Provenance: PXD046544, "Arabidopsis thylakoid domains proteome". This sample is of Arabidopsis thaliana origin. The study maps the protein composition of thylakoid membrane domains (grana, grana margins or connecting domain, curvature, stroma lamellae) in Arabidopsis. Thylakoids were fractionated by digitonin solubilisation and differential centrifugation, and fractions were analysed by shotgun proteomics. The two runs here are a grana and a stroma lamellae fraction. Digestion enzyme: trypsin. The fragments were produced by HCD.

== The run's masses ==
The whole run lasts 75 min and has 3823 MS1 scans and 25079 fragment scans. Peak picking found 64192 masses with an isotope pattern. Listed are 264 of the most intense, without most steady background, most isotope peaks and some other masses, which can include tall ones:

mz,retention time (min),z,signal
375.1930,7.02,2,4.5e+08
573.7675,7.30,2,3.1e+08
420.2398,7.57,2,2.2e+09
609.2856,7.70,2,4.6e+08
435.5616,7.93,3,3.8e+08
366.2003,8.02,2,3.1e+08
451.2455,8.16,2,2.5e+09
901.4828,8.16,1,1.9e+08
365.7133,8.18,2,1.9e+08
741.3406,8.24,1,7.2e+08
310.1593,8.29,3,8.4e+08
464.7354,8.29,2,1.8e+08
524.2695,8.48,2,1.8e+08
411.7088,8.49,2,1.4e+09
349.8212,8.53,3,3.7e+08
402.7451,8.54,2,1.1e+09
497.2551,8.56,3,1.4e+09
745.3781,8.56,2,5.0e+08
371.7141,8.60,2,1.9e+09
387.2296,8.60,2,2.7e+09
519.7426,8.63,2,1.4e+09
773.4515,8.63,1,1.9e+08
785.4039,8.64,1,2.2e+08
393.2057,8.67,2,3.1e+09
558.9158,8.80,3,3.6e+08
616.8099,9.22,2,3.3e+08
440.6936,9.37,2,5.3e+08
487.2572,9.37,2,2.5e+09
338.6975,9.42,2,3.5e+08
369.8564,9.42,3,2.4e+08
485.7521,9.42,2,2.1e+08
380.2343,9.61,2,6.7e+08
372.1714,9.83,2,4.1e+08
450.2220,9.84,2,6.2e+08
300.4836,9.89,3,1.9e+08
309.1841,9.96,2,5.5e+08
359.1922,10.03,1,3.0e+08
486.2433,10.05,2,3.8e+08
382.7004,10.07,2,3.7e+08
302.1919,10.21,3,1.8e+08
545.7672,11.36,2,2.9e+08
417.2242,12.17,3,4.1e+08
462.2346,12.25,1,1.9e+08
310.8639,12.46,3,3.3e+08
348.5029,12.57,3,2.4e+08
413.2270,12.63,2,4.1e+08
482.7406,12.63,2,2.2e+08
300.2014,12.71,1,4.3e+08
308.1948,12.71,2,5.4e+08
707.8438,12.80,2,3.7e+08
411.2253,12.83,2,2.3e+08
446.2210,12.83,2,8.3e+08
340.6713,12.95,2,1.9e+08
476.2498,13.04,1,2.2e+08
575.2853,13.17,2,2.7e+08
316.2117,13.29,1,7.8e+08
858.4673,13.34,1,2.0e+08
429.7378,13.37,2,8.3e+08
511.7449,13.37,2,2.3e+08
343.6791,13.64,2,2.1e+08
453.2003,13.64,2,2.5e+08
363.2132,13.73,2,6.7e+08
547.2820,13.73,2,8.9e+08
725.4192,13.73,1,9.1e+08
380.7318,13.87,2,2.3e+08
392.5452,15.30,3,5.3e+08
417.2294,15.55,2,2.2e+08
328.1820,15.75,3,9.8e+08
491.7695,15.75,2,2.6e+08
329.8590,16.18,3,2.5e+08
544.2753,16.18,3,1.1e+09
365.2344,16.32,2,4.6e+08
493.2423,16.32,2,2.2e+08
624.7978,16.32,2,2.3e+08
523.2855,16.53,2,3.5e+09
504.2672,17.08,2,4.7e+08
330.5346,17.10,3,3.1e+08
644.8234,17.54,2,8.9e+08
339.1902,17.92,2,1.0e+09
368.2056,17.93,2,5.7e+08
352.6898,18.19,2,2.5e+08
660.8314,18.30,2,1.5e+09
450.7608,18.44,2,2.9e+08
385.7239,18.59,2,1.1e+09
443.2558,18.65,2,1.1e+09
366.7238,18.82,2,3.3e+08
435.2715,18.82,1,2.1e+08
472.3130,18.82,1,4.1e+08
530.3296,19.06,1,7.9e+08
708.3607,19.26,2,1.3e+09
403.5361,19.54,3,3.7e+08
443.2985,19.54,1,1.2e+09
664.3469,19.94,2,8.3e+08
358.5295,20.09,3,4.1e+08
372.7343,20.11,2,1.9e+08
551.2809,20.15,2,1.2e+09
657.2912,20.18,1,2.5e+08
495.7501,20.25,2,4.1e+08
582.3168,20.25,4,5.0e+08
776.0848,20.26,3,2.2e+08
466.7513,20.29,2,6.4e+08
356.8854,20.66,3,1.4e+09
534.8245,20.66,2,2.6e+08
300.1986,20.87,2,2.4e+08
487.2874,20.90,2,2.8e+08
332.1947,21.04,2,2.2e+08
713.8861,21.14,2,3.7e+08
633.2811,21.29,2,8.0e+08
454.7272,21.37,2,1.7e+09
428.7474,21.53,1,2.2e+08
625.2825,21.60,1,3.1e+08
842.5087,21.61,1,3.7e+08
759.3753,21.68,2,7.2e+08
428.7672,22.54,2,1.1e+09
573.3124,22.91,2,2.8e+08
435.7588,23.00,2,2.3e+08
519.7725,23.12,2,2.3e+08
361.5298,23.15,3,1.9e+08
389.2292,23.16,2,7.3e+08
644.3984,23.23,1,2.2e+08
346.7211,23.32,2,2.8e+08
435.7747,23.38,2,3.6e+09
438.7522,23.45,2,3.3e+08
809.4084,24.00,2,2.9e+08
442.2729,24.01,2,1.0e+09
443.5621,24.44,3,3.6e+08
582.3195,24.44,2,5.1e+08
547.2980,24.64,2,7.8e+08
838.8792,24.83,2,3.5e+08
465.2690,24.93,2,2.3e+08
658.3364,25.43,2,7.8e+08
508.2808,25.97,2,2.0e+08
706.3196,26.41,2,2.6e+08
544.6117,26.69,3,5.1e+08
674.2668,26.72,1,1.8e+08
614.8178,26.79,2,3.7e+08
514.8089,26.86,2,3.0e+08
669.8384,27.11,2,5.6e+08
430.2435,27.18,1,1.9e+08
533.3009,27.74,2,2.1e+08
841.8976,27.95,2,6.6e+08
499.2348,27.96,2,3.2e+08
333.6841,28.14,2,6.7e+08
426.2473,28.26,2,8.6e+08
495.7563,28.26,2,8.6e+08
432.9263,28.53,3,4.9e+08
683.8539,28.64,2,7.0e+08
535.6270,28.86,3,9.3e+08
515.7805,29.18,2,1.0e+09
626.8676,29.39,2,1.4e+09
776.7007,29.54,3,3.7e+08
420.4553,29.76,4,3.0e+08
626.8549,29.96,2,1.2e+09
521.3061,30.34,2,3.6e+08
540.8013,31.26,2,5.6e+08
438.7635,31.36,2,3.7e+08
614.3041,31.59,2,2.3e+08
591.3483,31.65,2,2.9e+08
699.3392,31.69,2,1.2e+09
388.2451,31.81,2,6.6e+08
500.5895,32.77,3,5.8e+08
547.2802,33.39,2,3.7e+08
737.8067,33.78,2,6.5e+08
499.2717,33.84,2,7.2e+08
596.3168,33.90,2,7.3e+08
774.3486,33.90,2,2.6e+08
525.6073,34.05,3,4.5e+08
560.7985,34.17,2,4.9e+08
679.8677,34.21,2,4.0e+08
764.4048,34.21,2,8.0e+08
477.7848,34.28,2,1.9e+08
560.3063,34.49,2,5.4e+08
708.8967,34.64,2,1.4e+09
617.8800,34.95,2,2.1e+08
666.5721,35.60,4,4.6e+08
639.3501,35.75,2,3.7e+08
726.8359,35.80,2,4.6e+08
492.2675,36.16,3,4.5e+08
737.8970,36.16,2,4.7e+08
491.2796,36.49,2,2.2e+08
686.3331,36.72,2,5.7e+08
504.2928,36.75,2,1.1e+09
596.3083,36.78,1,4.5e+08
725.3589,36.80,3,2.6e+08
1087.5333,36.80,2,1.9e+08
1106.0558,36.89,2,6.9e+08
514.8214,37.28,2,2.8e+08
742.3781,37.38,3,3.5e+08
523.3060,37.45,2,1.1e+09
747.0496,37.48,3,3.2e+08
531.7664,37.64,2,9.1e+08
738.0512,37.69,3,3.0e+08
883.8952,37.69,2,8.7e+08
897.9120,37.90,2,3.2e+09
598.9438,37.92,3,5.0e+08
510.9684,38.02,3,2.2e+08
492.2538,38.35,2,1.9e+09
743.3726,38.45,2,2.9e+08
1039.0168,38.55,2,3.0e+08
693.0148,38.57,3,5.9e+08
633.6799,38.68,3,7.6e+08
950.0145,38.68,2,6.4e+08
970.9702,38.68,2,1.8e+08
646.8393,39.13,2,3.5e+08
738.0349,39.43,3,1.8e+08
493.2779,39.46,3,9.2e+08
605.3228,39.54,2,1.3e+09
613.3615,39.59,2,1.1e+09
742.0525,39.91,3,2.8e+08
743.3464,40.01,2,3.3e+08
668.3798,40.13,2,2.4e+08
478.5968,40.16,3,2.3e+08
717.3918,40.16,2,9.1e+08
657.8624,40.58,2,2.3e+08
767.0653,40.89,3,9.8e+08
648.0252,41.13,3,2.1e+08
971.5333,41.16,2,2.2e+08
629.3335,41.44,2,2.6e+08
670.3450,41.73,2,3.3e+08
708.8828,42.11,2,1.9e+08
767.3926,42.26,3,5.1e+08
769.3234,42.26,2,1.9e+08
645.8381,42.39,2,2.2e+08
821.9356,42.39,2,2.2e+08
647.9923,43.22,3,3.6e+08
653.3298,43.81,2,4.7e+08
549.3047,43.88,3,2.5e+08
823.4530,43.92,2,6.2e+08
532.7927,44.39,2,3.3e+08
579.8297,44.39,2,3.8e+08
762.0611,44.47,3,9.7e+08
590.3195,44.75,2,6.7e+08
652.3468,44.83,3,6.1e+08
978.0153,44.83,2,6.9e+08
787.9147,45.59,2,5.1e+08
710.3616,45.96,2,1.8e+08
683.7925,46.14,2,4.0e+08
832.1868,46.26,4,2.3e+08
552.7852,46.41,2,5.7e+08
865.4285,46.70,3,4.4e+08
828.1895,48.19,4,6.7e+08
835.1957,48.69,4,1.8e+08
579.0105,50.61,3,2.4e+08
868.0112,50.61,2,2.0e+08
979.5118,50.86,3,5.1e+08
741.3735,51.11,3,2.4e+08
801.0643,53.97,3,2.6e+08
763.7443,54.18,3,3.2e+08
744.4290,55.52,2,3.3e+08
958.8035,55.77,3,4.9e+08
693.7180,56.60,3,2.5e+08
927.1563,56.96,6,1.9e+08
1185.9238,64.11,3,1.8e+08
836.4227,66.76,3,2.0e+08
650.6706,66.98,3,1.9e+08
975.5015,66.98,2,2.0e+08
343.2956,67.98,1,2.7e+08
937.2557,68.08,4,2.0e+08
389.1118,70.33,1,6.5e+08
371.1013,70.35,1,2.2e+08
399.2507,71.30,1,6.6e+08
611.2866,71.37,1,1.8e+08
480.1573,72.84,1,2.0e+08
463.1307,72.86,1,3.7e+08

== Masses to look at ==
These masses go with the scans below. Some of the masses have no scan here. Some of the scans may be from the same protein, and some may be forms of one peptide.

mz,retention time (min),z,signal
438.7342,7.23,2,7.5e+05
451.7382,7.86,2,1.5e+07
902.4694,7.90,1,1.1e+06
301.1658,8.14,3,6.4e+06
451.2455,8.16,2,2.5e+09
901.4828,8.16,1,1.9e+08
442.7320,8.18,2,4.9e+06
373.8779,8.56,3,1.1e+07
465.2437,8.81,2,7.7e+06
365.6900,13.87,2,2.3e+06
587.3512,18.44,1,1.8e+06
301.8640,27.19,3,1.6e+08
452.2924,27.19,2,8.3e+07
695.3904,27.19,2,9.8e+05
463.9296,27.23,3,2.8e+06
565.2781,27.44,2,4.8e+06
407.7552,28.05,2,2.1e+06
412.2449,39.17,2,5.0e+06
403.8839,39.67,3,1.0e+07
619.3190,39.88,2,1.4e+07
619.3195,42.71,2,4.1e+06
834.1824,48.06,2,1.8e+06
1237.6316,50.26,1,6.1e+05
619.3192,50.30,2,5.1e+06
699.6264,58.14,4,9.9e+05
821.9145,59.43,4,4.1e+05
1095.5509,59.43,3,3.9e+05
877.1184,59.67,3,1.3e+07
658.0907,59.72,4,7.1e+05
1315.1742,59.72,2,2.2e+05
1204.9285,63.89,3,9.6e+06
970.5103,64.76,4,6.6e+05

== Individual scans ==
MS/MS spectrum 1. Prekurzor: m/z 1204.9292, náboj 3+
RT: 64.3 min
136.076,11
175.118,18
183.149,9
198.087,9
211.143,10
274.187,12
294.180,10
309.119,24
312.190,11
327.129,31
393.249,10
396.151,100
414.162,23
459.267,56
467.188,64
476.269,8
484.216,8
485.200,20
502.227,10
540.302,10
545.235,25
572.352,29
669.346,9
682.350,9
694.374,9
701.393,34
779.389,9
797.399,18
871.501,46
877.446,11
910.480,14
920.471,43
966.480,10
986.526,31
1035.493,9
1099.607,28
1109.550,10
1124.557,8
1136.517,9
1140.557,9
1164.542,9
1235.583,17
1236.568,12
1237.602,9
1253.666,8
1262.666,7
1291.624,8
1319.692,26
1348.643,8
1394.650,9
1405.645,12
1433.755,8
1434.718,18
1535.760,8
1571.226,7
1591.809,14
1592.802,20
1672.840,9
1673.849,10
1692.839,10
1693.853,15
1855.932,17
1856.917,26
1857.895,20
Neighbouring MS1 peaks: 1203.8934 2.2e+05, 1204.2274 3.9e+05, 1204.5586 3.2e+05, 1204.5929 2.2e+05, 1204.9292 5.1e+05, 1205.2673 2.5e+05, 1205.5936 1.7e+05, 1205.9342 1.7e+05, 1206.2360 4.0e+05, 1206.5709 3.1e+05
Assignments:
- y1, 175.118
- y2, 274.187
- y4, 459.267
- y5, 572.352
- y6, 701.393
- y8, 871.501
- y9, 986.526
- y10, 1099.607
- y11, 1262.666
- y12, 1319.692
- y13, 1434.718
- y14, 1535.760
- y15, 1592.802
- y16, 1693.853
- y17, 1856.917
- y29 2+, 1591.809
- b5, 502.227
- b2-H2O, 198.087
- b3-NH3, 327.129
- b4-NH3, 414.162
- b5-H2O, 484.216
- b5-NH3, 485.200
- int PL-CO, 183.149
- int PL, 211.143
- int PLT-H2O, 294.180
- int PLT, 312.190
- int PLTVE, 540.302
- int PLTVEE, 669.346
- Y immonium, 136.076
Proposed sequence: QSQSAPLTVEEQIMTIYTGTN[Deamidated]GYLDGLEIGQVR, secure, 98%
From: ATP synthase subunit alpha, chloroplastic (atpA, P56757)

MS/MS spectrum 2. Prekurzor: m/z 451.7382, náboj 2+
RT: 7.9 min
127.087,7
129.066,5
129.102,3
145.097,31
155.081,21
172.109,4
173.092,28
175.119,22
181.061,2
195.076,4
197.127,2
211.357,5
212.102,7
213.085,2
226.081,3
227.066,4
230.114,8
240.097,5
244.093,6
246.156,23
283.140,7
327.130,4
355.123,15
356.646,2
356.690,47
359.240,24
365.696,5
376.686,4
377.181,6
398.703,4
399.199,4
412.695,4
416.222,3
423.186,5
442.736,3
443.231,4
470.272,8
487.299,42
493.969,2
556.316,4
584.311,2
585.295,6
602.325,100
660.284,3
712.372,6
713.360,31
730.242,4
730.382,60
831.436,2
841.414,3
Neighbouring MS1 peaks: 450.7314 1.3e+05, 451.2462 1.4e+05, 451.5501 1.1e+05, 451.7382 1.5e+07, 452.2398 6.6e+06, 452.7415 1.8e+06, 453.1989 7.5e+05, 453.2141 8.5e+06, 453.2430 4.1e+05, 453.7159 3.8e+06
Assignments:
- y1, 175.119
- y2, 246.156
- y3, 359.240
- y4, 487.299
- y5, 602.325
- y6, 730.382
- y6 2+, 365.696
- y7, 831.436
- y7 2+, 416.222
- b2, 173.092
- y4-NH3, 470.272
- y5-NH3, 585.295
- y6-NH3, 713.360
- b2-H2O, 155.081
- b3-H2O, 283.140
- a2, 145.097
- precursor-H2O 2+, 442.736
- int TQ-H2O, 212.102
- int TQ, 230.114
- int QN[Deamidated], 244.093
Proposed sequence: ATQN[Deamidated]QLAR, secure, 99%
From: ATP synthase subunit alpha, chloroplastic (atpA, P56757)

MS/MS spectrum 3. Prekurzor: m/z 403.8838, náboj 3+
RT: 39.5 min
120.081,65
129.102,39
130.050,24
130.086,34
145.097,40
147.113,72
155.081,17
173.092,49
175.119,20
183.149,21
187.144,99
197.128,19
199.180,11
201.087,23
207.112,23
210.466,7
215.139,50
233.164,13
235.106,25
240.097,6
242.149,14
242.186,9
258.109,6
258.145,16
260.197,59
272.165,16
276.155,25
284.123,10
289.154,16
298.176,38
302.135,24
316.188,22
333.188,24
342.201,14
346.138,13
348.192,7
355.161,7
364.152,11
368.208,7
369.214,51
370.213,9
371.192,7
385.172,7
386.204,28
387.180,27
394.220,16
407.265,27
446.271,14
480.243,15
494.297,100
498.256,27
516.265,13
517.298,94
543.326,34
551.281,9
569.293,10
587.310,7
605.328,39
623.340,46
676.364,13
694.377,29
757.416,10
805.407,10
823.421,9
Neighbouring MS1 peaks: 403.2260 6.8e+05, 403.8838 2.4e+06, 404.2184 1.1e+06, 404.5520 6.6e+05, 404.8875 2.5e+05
Assignments:
- y1, 147.113
- y2, 260.197
- y3, 407.265
- y4, 494.297
- y5, 623.340
- y6, 694.377
- y7, 823.421
- y9 2+, 498.256
- b2, 215.139
- b3, 316.188
- b5, 516.265
- y1-H2O, 129.102
- y1-NH3, 130.086
- y2-H2O, 242.186
- y5-H2O, 605.328
- y6-H2O, 676.364
- y7-H2O, 805.407
- b2-H2O, 197.128
- b3-H2O, 298.176
- b4-H2O, 369.214
- b6-H2O, 569.293
- a2, 187.144
- int TA-CO, 145.097
- int TA-H2O, 155.081
- int TA, 173.092
- int AE, 201.087
- int SF-CO, 207.112
- int SF, 235.106
- int TAE-H2O, 284.123
- int TAE, 302.135
- int ESF-H2O, 346.138
- int SFL, 348.192
- int ESF, 364.152
- F immonium, 120.081
Proposed sequence: TLTAEAESFLK, secure, 99%
From: ATP synthase subunit alpha, chloroplastic (atpA, P56757)

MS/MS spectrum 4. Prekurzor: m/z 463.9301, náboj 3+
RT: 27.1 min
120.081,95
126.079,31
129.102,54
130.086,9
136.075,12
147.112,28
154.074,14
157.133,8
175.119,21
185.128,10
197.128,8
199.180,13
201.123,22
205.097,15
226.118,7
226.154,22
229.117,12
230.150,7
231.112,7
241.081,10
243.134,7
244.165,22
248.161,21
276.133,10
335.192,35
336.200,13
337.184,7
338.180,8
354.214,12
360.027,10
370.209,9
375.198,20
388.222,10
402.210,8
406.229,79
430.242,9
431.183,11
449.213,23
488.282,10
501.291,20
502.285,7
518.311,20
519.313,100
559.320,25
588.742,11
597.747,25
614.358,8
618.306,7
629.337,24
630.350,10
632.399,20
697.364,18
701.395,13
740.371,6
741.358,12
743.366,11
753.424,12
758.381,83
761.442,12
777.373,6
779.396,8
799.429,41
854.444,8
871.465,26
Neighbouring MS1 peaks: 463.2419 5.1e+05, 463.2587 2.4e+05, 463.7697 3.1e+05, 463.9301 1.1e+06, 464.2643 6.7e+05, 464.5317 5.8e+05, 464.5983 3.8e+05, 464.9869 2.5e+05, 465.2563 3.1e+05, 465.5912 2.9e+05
Assignments:
- y1, 147.112
- y2, 248.161
- y3, 335.192
- y4, 406.229
- y5, 519.313
- y6, 632.399
- y7, 761.442
- b2, 226.154
- b3, 354.214
- b5, 629.337
- b6, 758.381
- b7, 871.465
- y1-H2O, 129.102
- y1-NH3, 130.086
- y2-H2O, 230.150
- y4-H2O, 388.222
- y5-NH3, 502.285
- b3-H2O, 336.200
- b3-NH3, 337.184
- b6-H2O, 740.371
- b6-NH3, 741.358
- b7-NH3, 854.444
- int IA-CO, 157.133
- int IA, 185.128
- int PQ, 226.118
- int EI, 243.134
- int QF, 276.133
- F immonium, 120.081
Proposed sequence: KPQFQEIIASTK, secure, 99%
From: ATP synthase subunit alpha, chloroplastic (atpA, P56757)

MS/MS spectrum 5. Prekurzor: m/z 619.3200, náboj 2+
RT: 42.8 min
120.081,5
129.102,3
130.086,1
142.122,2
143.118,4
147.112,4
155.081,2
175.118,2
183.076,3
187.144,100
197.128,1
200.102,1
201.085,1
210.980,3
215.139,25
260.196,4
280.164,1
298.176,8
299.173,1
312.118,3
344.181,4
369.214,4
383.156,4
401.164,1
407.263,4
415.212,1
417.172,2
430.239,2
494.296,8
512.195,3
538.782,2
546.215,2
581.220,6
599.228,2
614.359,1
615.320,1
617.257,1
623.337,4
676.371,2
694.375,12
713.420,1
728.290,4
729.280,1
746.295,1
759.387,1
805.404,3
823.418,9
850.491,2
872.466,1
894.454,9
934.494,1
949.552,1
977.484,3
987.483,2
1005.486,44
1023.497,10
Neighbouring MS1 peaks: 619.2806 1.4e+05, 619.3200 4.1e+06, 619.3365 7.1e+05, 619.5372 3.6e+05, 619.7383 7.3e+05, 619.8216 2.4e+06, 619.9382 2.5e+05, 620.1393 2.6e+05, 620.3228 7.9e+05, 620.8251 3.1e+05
Relative to scan 3, the neutral mass is about 28.00 Da heavier. Recurring here: that scan's b2, y1, y2, y3, y4, y5, y6 and y7. Shifted by that mass: scan 3's b3 to 344.181.
Assignments:
- y1, 147.112
- y2, 260.196
- y3, 407.263
- y4, 494.296
- y5, 623.337
- y6, 694.375
- y7, 823.418
- y8, 894.454
- y9, 1023.497
- b2, 215.139
- b3, 344.181
- y1-H2O, 129.102
- y1-NH3, 130.086
- y6-H2O, 676.371
- y7-H2O, 805.404
- y9-H2O, 1005.486
- b2-H2O, 197.128
- a2, 187.144
- int T[Formyl]A-H2O, 183.076
- int T[Formyl]A, 201.085
- int T[Formyl]AEA, 401.164
- F immonium, 120.081
Proposed sequence: TLT[Formyl]AEAESFLK, probable, 90%
From: ATP synthase subunit alpha, chloroplastic (atpA, P56757)

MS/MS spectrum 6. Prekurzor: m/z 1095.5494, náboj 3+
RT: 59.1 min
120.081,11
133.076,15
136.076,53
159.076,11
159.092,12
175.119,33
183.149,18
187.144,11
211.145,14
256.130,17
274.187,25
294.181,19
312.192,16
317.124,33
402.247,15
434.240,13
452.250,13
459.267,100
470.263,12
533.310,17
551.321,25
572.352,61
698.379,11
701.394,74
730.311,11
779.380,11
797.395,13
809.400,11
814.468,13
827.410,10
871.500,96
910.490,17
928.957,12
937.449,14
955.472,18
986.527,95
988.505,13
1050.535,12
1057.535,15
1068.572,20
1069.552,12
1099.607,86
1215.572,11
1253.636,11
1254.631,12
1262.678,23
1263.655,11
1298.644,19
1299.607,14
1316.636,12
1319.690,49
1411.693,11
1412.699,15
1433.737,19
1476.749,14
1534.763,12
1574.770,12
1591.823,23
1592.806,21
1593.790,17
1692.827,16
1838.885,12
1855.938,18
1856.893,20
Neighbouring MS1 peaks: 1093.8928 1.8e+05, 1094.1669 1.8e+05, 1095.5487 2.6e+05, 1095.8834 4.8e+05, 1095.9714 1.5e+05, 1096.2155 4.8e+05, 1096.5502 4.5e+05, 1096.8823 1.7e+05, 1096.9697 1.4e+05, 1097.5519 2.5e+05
Relative to scan 1, this peptide measures about 328.14 Da lighter. The peaks in common include that scan's y4, y5, y6, y8, y9, y10, y11 and y12.
Assignments:
- y1, 175.119
- y2, 274.187
- y3, 402.247
- y4, 459.267
- y5, 572.352
- y6, 701.394
- y7, 814.468
- y8, 871.500
- y9, 986.527
- y10, 1099.607
- y11, 1262.678
- y12, 1319.690
- y13, 1433.737
- y14, 1534.763
- y15, 1591.823
- y16, 1692.827
- y17, 1855.938
- b2, 159.076
- b3, 256.130
- b5, 470.263
- b7, 698.379
- b8, 827.410
- b9, 955.472
- b10, 1068.572
- b11, 1215.572
- b12, 1316.636
- b14, 1592.806
- y17-NH3, 1838.885
- b5-H2O, 452.250
- b6-H2O, 551.321
- b8-H2O, 809.400
- b9-H2O, 937.449
- b10-H2O, 1050.535
- b12-H2O, 1298.644
- b12-NH3, 1299.607
- b13-H2O, 1411.693
- b13-NH3, 1412.699
- b14-H2O, 1574.770
- int PL-CO, 183.149
- int PL, 211.145
- int PLT-H2O, 294.181
- int PLT, 312.192
- Y immonium, 136.076
Proposed sequence: SAPLTVEEQIM[Oxidation]TIYTGTNGYLDGLEIGQVR, secure, 99%
From: ATP synthase subunit alpha, chloroplastic (atpA, P56757)

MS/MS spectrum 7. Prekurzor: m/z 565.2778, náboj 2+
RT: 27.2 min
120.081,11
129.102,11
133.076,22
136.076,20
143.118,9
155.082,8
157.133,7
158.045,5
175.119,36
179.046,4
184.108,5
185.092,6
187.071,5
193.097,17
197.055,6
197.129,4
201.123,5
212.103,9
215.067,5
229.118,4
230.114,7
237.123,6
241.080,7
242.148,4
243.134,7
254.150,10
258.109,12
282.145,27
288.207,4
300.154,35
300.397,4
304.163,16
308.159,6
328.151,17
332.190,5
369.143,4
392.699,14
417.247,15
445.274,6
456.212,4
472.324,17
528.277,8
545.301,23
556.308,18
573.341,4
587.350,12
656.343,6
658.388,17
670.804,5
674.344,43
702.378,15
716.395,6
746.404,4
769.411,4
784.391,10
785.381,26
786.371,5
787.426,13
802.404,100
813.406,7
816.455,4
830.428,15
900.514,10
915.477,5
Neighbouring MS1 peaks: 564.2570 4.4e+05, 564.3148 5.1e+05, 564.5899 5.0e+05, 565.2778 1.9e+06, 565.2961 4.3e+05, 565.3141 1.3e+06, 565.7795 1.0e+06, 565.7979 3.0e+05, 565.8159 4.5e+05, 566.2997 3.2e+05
Assignments:
- y1, 175.119
- y2, 304.163
- y3, 417.247
- y4, 545.301
- y5, 674.344
- y6, 802.404
- y7, 915.477
- b1, 158.045
- b2, 215.067
- b3, 328.151
- b4, 456.212
- y4-NH3, 528.277
- y5-H2O, 656.343
- y6-H2O, 784.391
- y6-NH3, 785.381
- y6-H2O 2+, 392.699
- b2-H2O, 197.055
- a2, 187.071
- a3, 300.154
- int QE-CO, 230.114
- int IQ, 242.148
- int LE, 243.134
- int QE, 258.109
Proposed sequence: [Formyl]-EGIQEQLER, probable, 90%
From: ATP synthase subunit alpha, chloroplastic (atpA, P56757)

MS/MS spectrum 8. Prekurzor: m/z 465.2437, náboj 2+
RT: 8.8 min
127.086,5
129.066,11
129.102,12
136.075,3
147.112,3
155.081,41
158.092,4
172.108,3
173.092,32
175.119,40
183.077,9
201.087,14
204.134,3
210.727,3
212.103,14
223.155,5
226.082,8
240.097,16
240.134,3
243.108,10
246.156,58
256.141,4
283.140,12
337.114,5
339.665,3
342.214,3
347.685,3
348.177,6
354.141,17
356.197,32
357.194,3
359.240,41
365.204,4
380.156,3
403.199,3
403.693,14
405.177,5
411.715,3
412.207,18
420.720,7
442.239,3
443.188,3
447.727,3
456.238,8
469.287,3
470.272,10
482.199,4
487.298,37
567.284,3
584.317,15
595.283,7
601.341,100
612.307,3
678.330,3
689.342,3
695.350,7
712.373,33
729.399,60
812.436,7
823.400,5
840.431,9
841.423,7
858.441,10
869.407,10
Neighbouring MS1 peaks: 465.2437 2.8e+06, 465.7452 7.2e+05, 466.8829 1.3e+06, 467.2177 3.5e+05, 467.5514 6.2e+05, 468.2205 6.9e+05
Relative to scan 2, this peptide measures about 27.01 Da heavier. Recurring here: scan 2's y1, y2, y3 and y4. Moved by the same mass: that scan's y7 to 858.441.
Assignments:
- y1, 175.119
- y2, 246.156
- y3, 359.240
- y4, 487.298
- y5, 601.341
- y6, 729.399
- y6 2+, 365.204
- y7, 858.441
- b2, 201.087
- b4, 443.188
- y1-NH3, 158.092
- y3-NH3, 342.214
- y4-H2O, 469.287
- y4-NH3, 470.272
- y5-NH3, 584.317
- y6-NH3, 712.373
- y7-H2O, 840.431
- y7-NH3, 841.423
- y7-H2O 2+, 420.720
- b2-H2O, 183.077
- a2, 173.092
- precursor-H2O 2+, 456.238
- int QN, 243.108
Proposed sequence: AT[Formyl]QNQLAR, uncertain, 60%; or [Formyl]-ATQNQLAR, outside chance, 30%
From: ATP synthase subunit alpha, chloroplastic (atpA, P56757)

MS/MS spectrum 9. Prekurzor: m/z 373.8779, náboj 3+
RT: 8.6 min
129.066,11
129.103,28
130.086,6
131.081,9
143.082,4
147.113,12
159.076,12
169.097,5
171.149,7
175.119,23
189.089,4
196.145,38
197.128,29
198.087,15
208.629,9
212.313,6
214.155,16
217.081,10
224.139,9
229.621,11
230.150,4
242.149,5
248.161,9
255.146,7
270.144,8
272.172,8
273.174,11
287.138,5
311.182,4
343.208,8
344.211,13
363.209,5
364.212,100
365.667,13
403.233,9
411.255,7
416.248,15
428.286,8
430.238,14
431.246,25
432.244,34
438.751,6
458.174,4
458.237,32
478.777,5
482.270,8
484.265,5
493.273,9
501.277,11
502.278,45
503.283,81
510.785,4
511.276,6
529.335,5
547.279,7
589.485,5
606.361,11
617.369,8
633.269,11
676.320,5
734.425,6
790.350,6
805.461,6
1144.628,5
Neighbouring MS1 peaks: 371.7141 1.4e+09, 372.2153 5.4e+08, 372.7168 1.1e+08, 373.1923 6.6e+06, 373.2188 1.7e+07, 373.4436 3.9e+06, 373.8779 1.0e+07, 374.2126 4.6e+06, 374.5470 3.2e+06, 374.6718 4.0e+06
Assignments:
- y1, 147.113
- y4, 493.273
- y5, 606.361
- y6, 734.425
- y7, 805.461
- y7 2+, 403.233
- y8 2+, 438.751
- y9 2+, 482.270
- y10 2+, 510.785
- y1-NH3, 130.086
- y2-CH4SO, 230.150
- y8-NH3 2+, 430.238
- y10-CH4SO 2+, 478.777
- a2, 129.103
Proposed sequence: VGSAAQIKAM[Oxidation]K, uncertain, 45%; or VGSAAQLKAM[Oxidation]K, uncertain, 45%
From: ATP synthase subunit alpha, chloroplastic (atpA, P56757)

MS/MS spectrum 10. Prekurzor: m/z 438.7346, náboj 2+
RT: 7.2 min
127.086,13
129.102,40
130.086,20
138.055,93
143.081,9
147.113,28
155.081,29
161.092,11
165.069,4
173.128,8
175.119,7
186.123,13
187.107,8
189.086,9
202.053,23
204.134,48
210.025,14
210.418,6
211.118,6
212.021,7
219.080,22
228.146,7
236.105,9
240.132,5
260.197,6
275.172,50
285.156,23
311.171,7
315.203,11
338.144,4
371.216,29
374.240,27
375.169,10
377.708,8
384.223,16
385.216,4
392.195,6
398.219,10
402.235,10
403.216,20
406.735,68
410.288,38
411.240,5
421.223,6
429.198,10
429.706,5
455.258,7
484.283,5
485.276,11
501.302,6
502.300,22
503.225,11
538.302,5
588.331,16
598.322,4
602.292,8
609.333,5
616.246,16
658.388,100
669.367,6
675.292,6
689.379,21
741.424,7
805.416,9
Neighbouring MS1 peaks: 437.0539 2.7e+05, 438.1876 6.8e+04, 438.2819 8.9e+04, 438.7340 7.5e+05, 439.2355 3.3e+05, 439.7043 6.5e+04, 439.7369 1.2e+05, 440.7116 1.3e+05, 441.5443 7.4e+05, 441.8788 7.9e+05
Assignments:
- y1, 147.113
- y2, 204.134
- y3, 275.172
- y4, 374.240
- y5, 502.300
- y6, 658.388
- y7, 805.416
- y7 2+, 403.216
- b2, 219.080
- b3, 375.169
- b4, 503.225
- b5, 602.292
- y1-H2O, 129.102
- y1-NH3, 130.086
- y2-H2O, 186.123
- y2-NH3, 187.107
- y5-NH3, 485.276
- y7-CH4SO, 741.424
- y7-CH4SO 2+, 371.216
- b2-CH4SO, 155.081
- b3-CH4SO, 311.171
- b5-CH4SO, 538.302
- b6-CH4SO, 609.333
- precursor-CH4SO 2+, 406.735
- int K[Formyl]QV, 384.223
- int K[Formyl]QVA, 455.258
Proposed sequence: AM[Oxidation]K[Formyl]QVAGK, probable, 90%
From: ATP synthase subunit alpha, chloroplastic (atpA, P56757)

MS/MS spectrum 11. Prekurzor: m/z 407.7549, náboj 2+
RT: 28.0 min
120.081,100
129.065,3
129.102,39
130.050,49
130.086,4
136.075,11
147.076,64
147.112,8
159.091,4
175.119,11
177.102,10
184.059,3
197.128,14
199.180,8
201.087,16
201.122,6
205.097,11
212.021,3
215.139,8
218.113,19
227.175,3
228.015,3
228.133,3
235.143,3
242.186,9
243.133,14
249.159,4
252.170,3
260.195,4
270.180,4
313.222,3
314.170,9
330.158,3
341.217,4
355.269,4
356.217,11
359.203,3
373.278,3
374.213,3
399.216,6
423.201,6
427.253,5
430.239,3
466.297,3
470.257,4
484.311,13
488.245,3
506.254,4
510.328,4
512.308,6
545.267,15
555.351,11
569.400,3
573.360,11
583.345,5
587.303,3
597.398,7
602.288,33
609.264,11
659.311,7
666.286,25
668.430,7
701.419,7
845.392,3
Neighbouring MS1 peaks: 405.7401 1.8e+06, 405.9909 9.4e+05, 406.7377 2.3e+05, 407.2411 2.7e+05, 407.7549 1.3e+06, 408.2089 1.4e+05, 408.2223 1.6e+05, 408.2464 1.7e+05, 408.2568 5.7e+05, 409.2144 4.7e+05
Assignments:
- y1, 147.076
- y2, 218.113
- y6, 701.419
- b2, 242.186
- b3, 355.269
- b4, 484.311
- b5, 597.398
- b6, 668.430
- y1-H2O, 129.065
- y1-NH3, 130.050
- y2-NH3, 201.087
- y3-NH3, 314.170
- b4-H2O, 466.297
- a5, 569.400
- int LEL, 356.217
- int LELA, 427.253
Proposed sequence: LKLELAQ, secure, 99%
From: ATP synthase subunit alpha, chloroplastic (atpA, P56757) (or a close relative)

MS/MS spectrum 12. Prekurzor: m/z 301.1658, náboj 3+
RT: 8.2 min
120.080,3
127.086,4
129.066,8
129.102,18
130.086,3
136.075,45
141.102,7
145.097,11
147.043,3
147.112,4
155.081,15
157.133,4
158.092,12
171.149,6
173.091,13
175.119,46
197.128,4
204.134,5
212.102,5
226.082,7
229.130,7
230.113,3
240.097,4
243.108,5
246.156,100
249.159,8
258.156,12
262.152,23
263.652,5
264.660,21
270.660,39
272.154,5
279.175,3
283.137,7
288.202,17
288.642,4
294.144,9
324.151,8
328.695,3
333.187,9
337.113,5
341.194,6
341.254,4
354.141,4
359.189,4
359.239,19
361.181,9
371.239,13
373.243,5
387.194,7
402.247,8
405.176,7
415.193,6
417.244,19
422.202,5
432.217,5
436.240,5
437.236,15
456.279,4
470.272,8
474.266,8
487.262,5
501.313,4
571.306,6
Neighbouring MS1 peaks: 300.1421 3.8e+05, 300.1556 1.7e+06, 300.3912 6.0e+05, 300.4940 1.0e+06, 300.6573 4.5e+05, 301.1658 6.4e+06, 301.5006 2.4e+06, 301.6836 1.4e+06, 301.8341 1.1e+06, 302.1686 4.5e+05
Relative to scan 2, the neutral mass is about 0.99 Da lighter. Shared peaks include scan 2's b2, y1, y2 and y3.
Assignments:
- y1, 175.119
- y2, 246.156
- y3, 359.239
- b2, 173.091
- b4, 415.193
- y1-NH3, 158.092
- y2-NH3, 229.130
- y4-NH3, 470.272
- b2-H2O, 155.081
- b3-H2O, 283.137
- a2, 145.097
Proposed sequence: ATQNQLAR, secure, 98%
From: ATP synthase subunit alpha, chloroplastic (atpA, P56757)

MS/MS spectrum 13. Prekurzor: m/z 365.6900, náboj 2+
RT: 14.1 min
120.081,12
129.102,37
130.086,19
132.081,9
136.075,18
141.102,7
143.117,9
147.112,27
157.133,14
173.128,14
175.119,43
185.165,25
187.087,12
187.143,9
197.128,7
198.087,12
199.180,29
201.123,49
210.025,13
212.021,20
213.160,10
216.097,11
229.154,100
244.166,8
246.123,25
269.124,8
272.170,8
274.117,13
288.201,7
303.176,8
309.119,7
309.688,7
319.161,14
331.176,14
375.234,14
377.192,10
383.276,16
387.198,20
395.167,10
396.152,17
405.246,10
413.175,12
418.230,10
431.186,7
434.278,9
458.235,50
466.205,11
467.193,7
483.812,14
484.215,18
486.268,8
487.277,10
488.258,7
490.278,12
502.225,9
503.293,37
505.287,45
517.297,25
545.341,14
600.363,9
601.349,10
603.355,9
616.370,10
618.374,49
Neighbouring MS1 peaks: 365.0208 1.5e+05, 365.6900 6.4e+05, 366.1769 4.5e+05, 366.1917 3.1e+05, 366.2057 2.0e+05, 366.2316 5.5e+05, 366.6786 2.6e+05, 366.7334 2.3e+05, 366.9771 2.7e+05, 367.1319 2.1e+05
Assignments:
- y2, 229.154
- b2, 216.097
- b4, 431.186
- b5, 502.225
- b2-H2O, 198.087
- b4-H2O, 413.175
- b5-H2O, 484.215
Proposed sequence: QSQSAPL, favoured, 80%
From: ATP synthase subunit alpha, chloroplastic (atpA, P56757), if the peptide is right

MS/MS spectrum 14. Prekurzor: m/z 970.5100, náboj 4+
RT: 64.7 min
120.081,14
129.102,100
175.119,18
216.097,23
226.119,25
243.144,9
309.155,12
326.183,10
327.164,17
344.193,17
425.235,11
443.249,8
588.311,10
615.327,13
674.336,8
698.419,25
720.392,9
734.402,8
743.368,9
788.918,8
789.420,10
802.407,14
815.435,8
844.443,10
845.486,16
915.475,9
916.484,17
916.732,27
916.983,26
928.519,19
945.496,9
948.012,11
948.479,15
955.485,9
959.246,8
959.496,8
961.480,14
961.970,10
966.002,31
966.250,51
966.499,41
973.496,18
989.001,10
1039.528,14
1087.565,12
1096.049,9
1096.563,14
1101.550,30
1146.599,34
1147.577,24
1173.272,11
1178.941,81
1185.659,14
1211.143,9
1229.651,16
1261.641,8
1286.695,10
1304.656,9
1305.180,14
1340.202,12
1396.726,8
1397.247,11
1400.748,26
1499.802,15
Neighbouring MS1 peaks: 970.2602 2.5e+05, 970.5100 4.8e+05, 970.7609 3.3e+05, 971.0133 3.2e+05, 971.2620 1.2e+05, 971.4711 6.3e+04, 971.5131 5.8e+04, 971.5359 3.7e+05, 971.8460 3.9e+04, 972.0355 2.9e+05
Assignments:
- y1, 175.119
- y5, 674.336
- y6, 802.407
- y7, 915.475
- y9, 1101.550
- y10, 1229.651
- y10 2+, 615.327
- y13 2+, 788.918
- y17 2+, 989.001
- y18 2+, 1039.528
- y19 2+, 1096.049
- y20 2+, 1146.599
- y23 2+, 1304.656
- y24 2+, 1340.202
- y25 2+, 1396.726
- y31 3+, 1178.941
- y32 4+, 916.484
- b2, 216.097
- b3, 344.193
- b7, 844.443
- y8-NH3, 955.485
- y19-NH3 2+, 1087.565
- b3-H2O, 326.183
- b3-NH3, 327.164
- precursor-NH3 4+, 966.002
- int PQFQEI, 743.368
- F immonium, 120.081
- y13 2+ isotope, 789.420
- y32 4+ isotope, 916.732
- y32 4+ 2nd isotope, 916.983
- precursor-NH3 4+ isotope, 966.250
- precursor-NH3 4+ 2nd isotope, 966.499
Proposed sequence: TNKPQFQEIIASTKTLTAEAESFLKEGIQEQLER with an M+1 precursor, secure, 98%
From: ATP synthase subunit alpha, chloroplastic (atpA, P56757)

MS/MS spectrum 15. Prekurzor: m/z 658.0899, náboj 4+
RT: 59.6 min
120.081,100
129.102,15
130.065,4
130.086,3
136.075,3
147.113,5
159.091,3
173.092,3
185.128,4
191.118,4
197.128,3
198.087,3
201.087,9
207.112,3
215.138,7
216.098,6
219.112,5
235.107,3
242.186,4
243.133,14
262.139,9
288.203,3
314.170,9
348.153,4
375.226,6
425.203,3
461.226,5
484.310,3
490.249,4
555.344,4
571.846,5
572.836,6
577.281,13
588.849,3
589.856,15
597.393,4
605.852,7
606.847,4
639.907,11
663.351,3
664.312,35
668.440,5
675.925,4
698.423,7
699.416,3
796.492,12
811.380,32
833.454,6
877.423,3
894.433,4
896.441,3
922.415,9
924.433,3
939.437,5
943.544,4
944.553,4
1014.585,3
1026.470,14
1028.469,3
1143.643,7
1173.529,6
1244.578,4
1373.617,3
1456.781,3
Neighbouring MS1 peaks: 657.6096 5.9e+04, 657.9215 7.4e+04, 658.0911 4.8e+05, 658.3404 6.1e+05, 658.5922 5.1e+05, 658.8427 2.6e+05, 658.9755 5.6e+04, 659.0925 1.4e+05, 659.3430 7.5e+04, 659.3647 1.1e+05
Against scan 11, this peptide measures about 1814.84 Da heavier. The peaks in common include scan 11's b2, b4, b5 and b6.
Assignments:
- y1, 147.113
- y2, 262.139
- y3, 375.226
- y4, 490.249
- y5, 577.281
- y6, 664.312
- y7, 811.380
- y8, 939.437
- y9, 1026.470
- y10, 1173.529
- y11, 1244.578
- y12, 1373.617
- b2, 242.186
- b4, 484.310
- b5, 597.393
- b6, 668.440
- b7, 796.492
- b9, 1014.585
- b10, 1143.643
- b13, 1456.781
- y1-H2O, 129.102
- y1-NH3, 130.086
- y8-NH3, 922.415
- int AE-CO, 173.092
- int LA, 185.128
- int FA-CO, 191.118
- int SQ-H2O, 198.087
- int AE, 201.087
- int FS-CO, 207.112
- int LE-CO, 215.138
- int SQ, 216.098
- int FA, 219.112
- int FS, 235.107
- int LE, 243.133
- int ELA, 314.170
- int FAE, 348.153
- F immonium, 120.081
Proposed sequence: LKLELAQFAELEAFSQFSSDLDK, secure, 99%
From: ATP synthase subunit alpha, chloroplastic (atpA, P56757)

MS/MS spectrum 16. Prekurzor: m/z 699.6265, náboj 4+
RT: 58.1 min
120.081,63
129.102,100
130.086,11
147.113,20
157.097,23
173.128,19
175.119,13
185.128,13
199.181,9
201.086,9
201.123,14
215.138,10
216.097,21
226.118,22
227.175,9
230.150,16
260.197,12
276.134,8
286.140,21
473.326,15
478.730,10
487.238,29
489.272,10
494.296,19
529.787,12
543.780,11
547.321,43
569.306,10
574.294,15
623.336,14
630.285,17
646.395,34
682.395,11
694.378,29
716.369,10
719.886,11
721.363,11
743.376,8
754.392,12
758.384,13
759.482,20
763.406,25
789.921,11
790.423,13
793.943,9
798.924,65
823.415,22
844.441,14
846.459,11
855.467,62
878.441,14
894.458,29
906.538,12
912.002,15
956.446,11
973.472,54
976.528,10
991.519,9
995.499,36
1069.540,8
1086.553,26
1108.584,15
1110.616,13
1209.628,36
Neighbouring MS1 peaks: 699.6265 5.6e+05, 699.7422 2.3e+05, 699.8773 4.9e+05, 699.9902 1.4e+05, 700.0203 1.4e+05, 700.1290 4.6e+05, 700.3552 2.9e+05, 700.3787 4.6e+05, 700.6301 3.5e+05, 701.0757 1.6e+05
Relative to scan 3, the neutral mass is about 1585.85 Da heavier. The peaks in common include scan 3's y1, y2, y4, y5, y6 and y7.
Assignments:
- y1, 147.113
- y2, 260.197
- y4, 494.296
- y5, 623.336
- y6, 694.378
- y7, 823.415
- y8, 894.458
- y9, 995.499
- y10, 1108.584
- y11, 1209.628
- y13 2+, 719.886
- y14 2+, 763.406
- y15 2+, 798.924
- y16 2+, 855.467
- y17 2+, 912.002
- y18 2+, 976.528
- b2, 216.097
- b5, 569.306
- b6, 716.369
- b8, 973.472
- b8 2+, 487.238
- b9, 1086.553
- b9 2+, 543.780
- y1-H2O, 129.102
- y1-NH3, 130.086
- y14-H2O 2+, 754.392
- y15-H2O 2+, 789.921
- y16-H2O 2+, 846.459
- b8-NH3, 956.446
- b8-NH3 2+, 478.730
- b9-NH3, 1069.540
- b13-NH3 2+, 721.363
- int IA, 185.128
- int II-CO, 199.181
- int AE, 201.086
- int TL, 215.138
- int PQ, 226.118
- int II, 227.175
- int TK, 230.150
- int QF, 276.134
- int PQFQE, 630.285
- F immonium, 120.081
- y15-H2O 2+ isotope, 790.423
Proposed sequence: TNKPQFQEIIASTKTLTAEAESFLK, secure, 99%
From: ATP synthase subunit alpha, chloroplastic (atpA, P56757)

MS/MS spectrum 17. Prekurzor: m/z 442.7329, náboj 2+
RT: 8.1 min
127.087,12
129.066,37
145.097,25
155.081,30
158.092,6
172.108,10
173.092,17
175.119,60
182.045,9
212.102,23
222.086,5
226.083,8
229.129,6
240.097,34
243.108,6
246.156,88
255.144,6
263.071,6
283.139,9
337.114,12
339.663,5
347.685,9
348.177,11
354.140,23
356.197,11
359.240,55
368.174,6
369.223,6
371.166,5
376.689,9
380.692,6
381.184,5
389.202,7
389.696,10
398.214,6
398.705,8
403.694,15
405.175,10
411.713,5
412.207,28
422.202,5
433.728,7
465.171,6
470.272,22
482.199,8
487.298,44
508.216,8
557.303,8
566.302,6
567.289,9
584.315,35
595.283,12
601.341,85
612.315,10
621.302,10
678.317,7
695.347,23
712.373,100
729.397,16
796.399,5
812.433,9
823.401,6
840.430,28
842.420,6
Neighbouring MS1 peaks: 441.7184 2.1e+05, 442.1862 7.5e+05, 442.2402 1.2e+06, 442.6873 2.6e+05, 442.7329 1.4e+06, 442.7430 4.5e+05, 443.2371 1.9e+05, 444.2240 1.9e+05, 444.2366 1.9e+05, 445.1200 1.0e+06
Assignments: no ion series assigned
Proposed sequence: no reliable match

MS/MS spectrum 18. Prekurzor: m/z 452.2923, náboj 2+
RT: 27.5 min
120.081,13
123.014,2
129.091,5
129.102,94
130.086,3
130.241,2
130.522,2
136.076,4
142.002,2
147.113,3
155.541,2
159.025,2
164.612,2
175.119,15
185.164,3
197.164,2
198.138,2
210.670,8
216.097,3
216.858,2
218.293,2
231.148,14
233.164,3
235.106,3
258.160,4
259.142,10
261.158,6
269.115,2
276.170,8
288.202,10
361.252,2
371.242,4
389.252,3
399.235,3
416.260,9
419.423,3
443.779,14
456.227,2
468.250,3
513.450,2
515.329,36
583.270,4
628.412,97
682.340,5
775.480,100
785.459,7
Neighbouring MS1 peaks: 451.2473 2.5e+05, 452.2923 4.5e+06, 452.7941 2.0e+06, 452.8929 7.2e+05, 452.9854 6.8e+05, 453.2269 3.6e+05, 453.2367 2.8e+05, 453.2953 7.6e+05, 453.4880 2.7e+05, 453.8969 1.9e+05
Assignments:
- y1, 175.119
- y2, 288.202
- y3, 416.260
- y4, 515.329
- y5, 628.412
- y6, 775.480
- b2, 276.170
- b3, 389.252
- y3-NH3, 399.235
- b2-H2O, 258.160
- b2-NH3, 259.142
- b3-H2O, 371.242
- precursor-NH3 2+, 443.779
- int FL-CO, 233.164
- int FL, 261.158
- F immonium, 120.081
Proposed sequence: KFLVQLR, secure, 99%
From: ATP synthase subunit alpha, chloroplastic (atpA, P56757)

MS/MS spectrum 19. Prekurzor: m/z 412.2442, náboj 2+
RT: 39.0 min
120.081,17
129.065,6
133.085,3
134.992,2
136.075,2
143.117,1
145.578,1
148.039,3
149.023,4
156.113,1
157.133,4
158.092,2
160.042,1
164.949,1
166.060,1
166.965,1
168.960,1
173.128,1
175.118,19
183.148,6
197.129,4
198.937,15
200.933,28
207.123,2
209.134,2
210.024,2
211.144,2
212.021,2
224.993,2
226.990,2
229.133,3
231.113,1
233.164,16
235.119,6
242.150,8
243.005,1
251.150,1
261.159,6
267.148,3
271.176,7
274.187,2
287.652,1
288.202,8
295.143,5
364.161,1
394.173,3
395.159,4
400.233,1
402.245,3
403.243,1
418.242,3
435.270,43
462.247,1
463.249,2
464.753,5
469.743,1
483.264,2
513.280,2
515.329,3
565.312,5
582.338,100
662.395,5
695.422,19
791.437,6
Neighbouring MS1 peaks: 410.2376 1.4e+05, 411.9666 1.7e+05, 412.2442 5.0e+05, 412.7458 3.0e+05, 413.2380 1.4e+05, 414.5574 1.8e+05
Assignments:
- y1, 175.118
- y2, 288.202
- y3, 435.270
- y4, 582.338
- y5, 695.422
- b2, 129.065
- b3, 242.150
- y1-NH3, 158.092
- y2-NH3, 271.176
- y3-NH3, 418.242
- y4-NH3, 565.312
- precursor-H2O 2+, 403.243
- int LF-CO, 233.164
- int LF, 261.159
- int FF-CO, 267.148
- int FF, 295.143
- F immonium, 120.081
Proposed sequence: AGLFFLR, favoured, 70%; or ALGFFLR, outside chance, 5%

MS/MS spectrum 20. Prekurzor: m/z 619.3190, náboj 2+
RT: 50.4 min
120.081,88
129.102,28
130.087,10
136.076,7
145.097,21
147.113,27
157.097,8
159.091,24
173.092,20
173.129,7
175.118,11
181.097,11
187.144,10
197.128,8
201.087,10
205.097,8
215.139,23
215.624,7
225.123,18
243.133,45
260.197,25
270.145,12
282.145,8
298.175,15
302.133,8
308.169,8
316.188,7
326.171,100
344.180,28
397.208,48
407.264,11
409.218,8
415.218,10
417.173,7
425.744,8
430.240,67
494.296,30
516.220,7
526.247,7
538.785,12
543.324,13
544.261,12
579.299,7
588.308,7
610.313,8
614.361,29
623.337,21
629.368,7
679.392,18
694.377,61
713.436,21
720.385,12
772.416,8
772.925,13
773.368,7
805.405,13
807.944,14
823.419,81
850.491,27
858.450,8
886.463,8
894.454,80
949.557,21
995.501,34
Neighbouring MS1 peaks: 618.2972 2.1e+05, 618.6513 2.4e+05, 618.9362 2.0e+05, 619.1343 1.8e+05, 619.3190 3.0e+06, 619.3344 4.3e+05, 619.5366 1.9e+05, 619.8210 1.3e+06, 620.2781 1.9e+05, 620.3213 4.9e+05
The same precursor as scan 5, but 8 min later. A modification may sit on another residue here, which would move the fragments between the two sites. Shared peaks include scan 5's y1, y2, y3, y4, y5, y6, y7 and y8.
Assignments:
- y1, 147.113
- y2, 260.197
- y3, 407.264
- y4, 494.296
- y5, 623.337
- y6, 694.377
- y7, 823.419
- y8, 894.454
- y9, 995.501
- b2, 243.133
- b3, 344.180
- b4, 415.218
- b5, 544.261
- y1-H2O, 129.102
- y1-NH3, 130.087
- y7-H2O, 805.405
- b2-H2O, 225.123
- b3-H2O, 326.171
- b4-H2O, 397.208
- b5-H2O, 526.247
- a2, 215.139
- a3, 316.188
- precursor-H2O 2+, 610.313
- int TA-CO, 145.097
- int TA, 173.092
- int AE, 201.087
- int TAE, 302.133
- F immonium, 120.081
Proposed sequence: [Formyl]-TLTAEAESFLK, probable, 85%
From: ATP synthase subunit alpha, chloroplastic (atpA, P56757)

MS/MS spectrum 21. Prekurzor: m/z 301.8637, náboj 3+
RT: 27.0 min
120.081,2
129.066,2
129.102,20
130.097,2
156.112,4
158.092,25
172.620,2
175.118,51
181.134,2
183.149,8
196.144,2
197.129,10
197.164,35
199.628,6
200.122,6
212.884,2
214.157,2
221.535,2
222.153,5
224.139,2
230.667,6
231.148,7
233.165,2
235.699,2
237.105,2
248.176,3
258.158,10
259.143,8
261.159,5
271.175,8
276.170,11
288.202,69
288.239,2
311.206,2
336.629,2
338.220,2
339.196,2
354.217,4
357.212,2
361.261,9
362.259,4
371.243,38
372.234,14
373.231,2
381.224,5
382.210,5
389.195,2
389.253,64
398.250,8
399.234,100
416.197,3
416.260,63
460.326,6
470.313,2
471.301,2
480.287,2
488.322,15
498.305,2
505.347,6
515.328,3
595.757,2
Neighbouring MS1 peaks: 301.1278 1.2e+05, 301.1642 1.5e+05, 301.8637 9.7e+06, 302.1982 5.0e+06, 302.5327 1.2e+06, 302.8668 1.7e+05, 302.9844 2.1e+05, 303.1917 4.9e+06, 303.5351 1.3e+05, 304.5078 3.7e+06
The same neutral mass as scan 18, at another charge. Recurring here: scan 18's b2, b3, y1, y2, y3 and y4.
Assignments:
- y1, 175.118
- y2, 288.202
- y3, 416.260
- y4, 515.328
- b2, 276.170
- b3, 389.253
- b4, 488.322
- y1-NH3, 158.092
- y2-NH3, 271.175
- y3-H2O, 398.250
- y3-NH3, 399.234
- y3-NH3 2+, 200.122
- y4-NH3, 498.305
- b2-H2O, 258.158
- b2-NH3, 259.143
- b3-H2O, 371.243
- b4-H2O, 470.313
- a2, 248.176
- a3, 361.261
- a4, 460.326
- int FL-CO, 233.165
- int FL, 261.159
- F immonium, 120.081
Proposed sequence: KFLVQLR, secure, 99%
From: ATP synthase subunit alpha, chloroplastic (atpA, P56757)

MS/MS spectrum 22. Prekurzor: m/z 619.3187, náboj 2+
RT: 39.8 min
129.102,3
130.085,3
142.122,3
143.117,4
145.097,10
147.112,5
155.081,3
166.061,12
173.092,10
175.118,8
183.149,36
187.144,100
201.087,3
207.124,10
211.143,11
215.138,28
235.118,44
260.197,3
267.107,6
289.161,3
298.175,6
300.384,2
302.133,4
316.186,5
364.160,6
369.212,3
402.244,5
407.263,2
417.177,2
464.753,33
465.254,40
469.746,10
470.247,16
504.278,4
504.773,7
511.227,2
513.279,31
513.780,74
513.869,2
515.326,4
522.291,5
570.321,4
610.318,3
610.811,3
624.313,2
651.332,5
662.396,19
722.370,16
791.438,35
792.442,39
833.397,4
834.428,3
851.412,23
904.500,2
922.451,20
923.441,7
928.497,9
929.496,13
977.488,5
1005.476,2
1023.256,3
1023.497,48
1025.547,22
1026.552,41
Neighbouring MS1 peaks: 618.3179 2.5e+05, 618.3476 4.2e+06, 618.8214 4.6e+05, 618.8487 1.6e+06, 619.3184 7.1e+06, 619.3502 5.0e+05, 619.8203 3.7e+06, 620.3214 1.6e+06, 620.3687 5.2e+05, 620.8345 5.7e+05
The same precursor as scan 20, but 11 min earlier. A modification may sit on another residue here, which would move the fragments between the two sites. Shared peaks include scan 20's y1, y2 and y3.
Assignments:
- y1, 147.112
- y2, 260.197
- y3, 407.263
- y4, 522.291
- y5, 651.332
- y6, 722.370
- y7, 851.412
- y8, 922.451
- y9, 1023.497
- b2, 215.138
- b3, 316.186
- y1-H2O, 129.102
- y1-NH3, 130.085
- y4-H2O, 504.278
- y7-H2O, 833.397
- b3-H2O, 298.175
- b4-H2O, 369.212
- a2, 187.144
- precursor-H2O 2+, 610.318
- int TAE, 302.133
Proposed sequence: TLTAEAES[Formyl]FLK, probable, 90%
From: ATP synthase subunit alpha, chloroplastic (atpA, P56757)

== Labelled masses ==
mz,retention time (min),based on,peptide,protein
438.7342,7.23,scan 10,AM[Oxidation]K[Formyl]QVAGK,atpA
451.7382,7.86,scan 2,ATQN[Deamidated]QLAR,atpA
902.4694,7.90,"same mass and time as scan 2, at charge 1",ATQN[Deamidated]QLAR,atpA
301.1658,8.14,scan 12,ATQNQLAR,atpA
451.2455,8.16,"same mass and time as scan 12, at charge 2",ATQNQLAR,atpA
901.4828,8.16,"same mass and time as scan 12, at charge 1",ATQNQLAR,atpA
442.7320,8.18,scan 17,unknown,-
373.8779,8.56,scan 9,VGSAAQIKAM[Oxidation]K (I or L uncertain),atpA
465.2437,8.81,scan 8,AT[Formyl]QNQLAR (site uncertain),atpA
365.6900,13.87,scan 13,QSQSAPL (uncertain),"atpA, if the peptide is right"
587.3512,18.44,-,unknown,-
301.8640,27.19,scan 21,KFLVQLR,atpA
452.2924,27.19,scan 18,KFLVQLR,atpA
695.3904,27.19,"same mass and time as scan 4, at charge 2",KPQFQEIIASTK,atpA
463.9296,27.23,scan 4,KPQFQEIIASTK,atpA
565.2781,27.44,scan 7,[Formyl]-EGIQEQLER,atpA
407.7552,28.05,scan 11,LKLELAQ,atpA (or a close relative)
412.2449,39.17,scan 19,AGLFFLR (uncertain),-
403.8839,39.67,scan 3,TLTAEAESFLK,atpA
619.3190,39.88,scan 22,TLTAEAES[Formyl]FLK,atpA
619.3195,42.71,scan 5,TLT[Formyl]AEAESFLK,atpA
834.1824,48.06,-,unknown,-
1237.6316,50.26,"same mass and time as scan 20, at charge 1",[Formyl]-TLTAEAESFLK,atpA
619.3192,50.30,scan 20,[Formyl]-TLTAEAESFLK,atpA
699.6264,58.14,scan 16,TNKPQFQEIIASTKTLTAEAESFLK,atpA
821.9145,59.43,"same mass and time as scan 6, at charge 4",SAPLTVEEQIM[Oxidation]TIYTGTNGYLDGLEIGQVR,atpA
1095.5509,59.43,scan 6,SAPLTVEEQIM[Oxidation]TIYTGTNGYLDGLEIGQVR,atpA
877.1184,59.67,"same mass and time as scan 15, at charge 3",LKLELAQFAELEAFSQFSSDLDK,atpA
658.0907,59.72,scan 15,LKLELAQFAELEAFSQFSSDLDK,atpA
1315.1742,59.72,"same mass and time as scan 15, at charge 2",LKLELAQFAELEAFSQFSSDLDK,atpA
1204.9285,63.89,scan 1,QSQSAPLTVEEQIMTIYTGTN[Deamidated]GYLDGLEIGQVR,atpA
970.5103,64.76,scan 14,TNKPQFQEIIASTKTLTAEAESFLKEGIQEQLER with an M+1 precursor,atpA

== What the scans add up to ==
- Scans 1, 2, 3, 4, 5, 6, 7, 8, 9, 10, 11, 12, 14, 15, 16, 18, 20, 21 and 22: 13 peptides of ATP synthase subunit alpha, chloroplastic (atpA, P56757). These scans cover residues 367-413, 423-462 and 467-500 of its 507 residues. 1 of the peptides could also come from a close relative. Scan 13 may belong here too.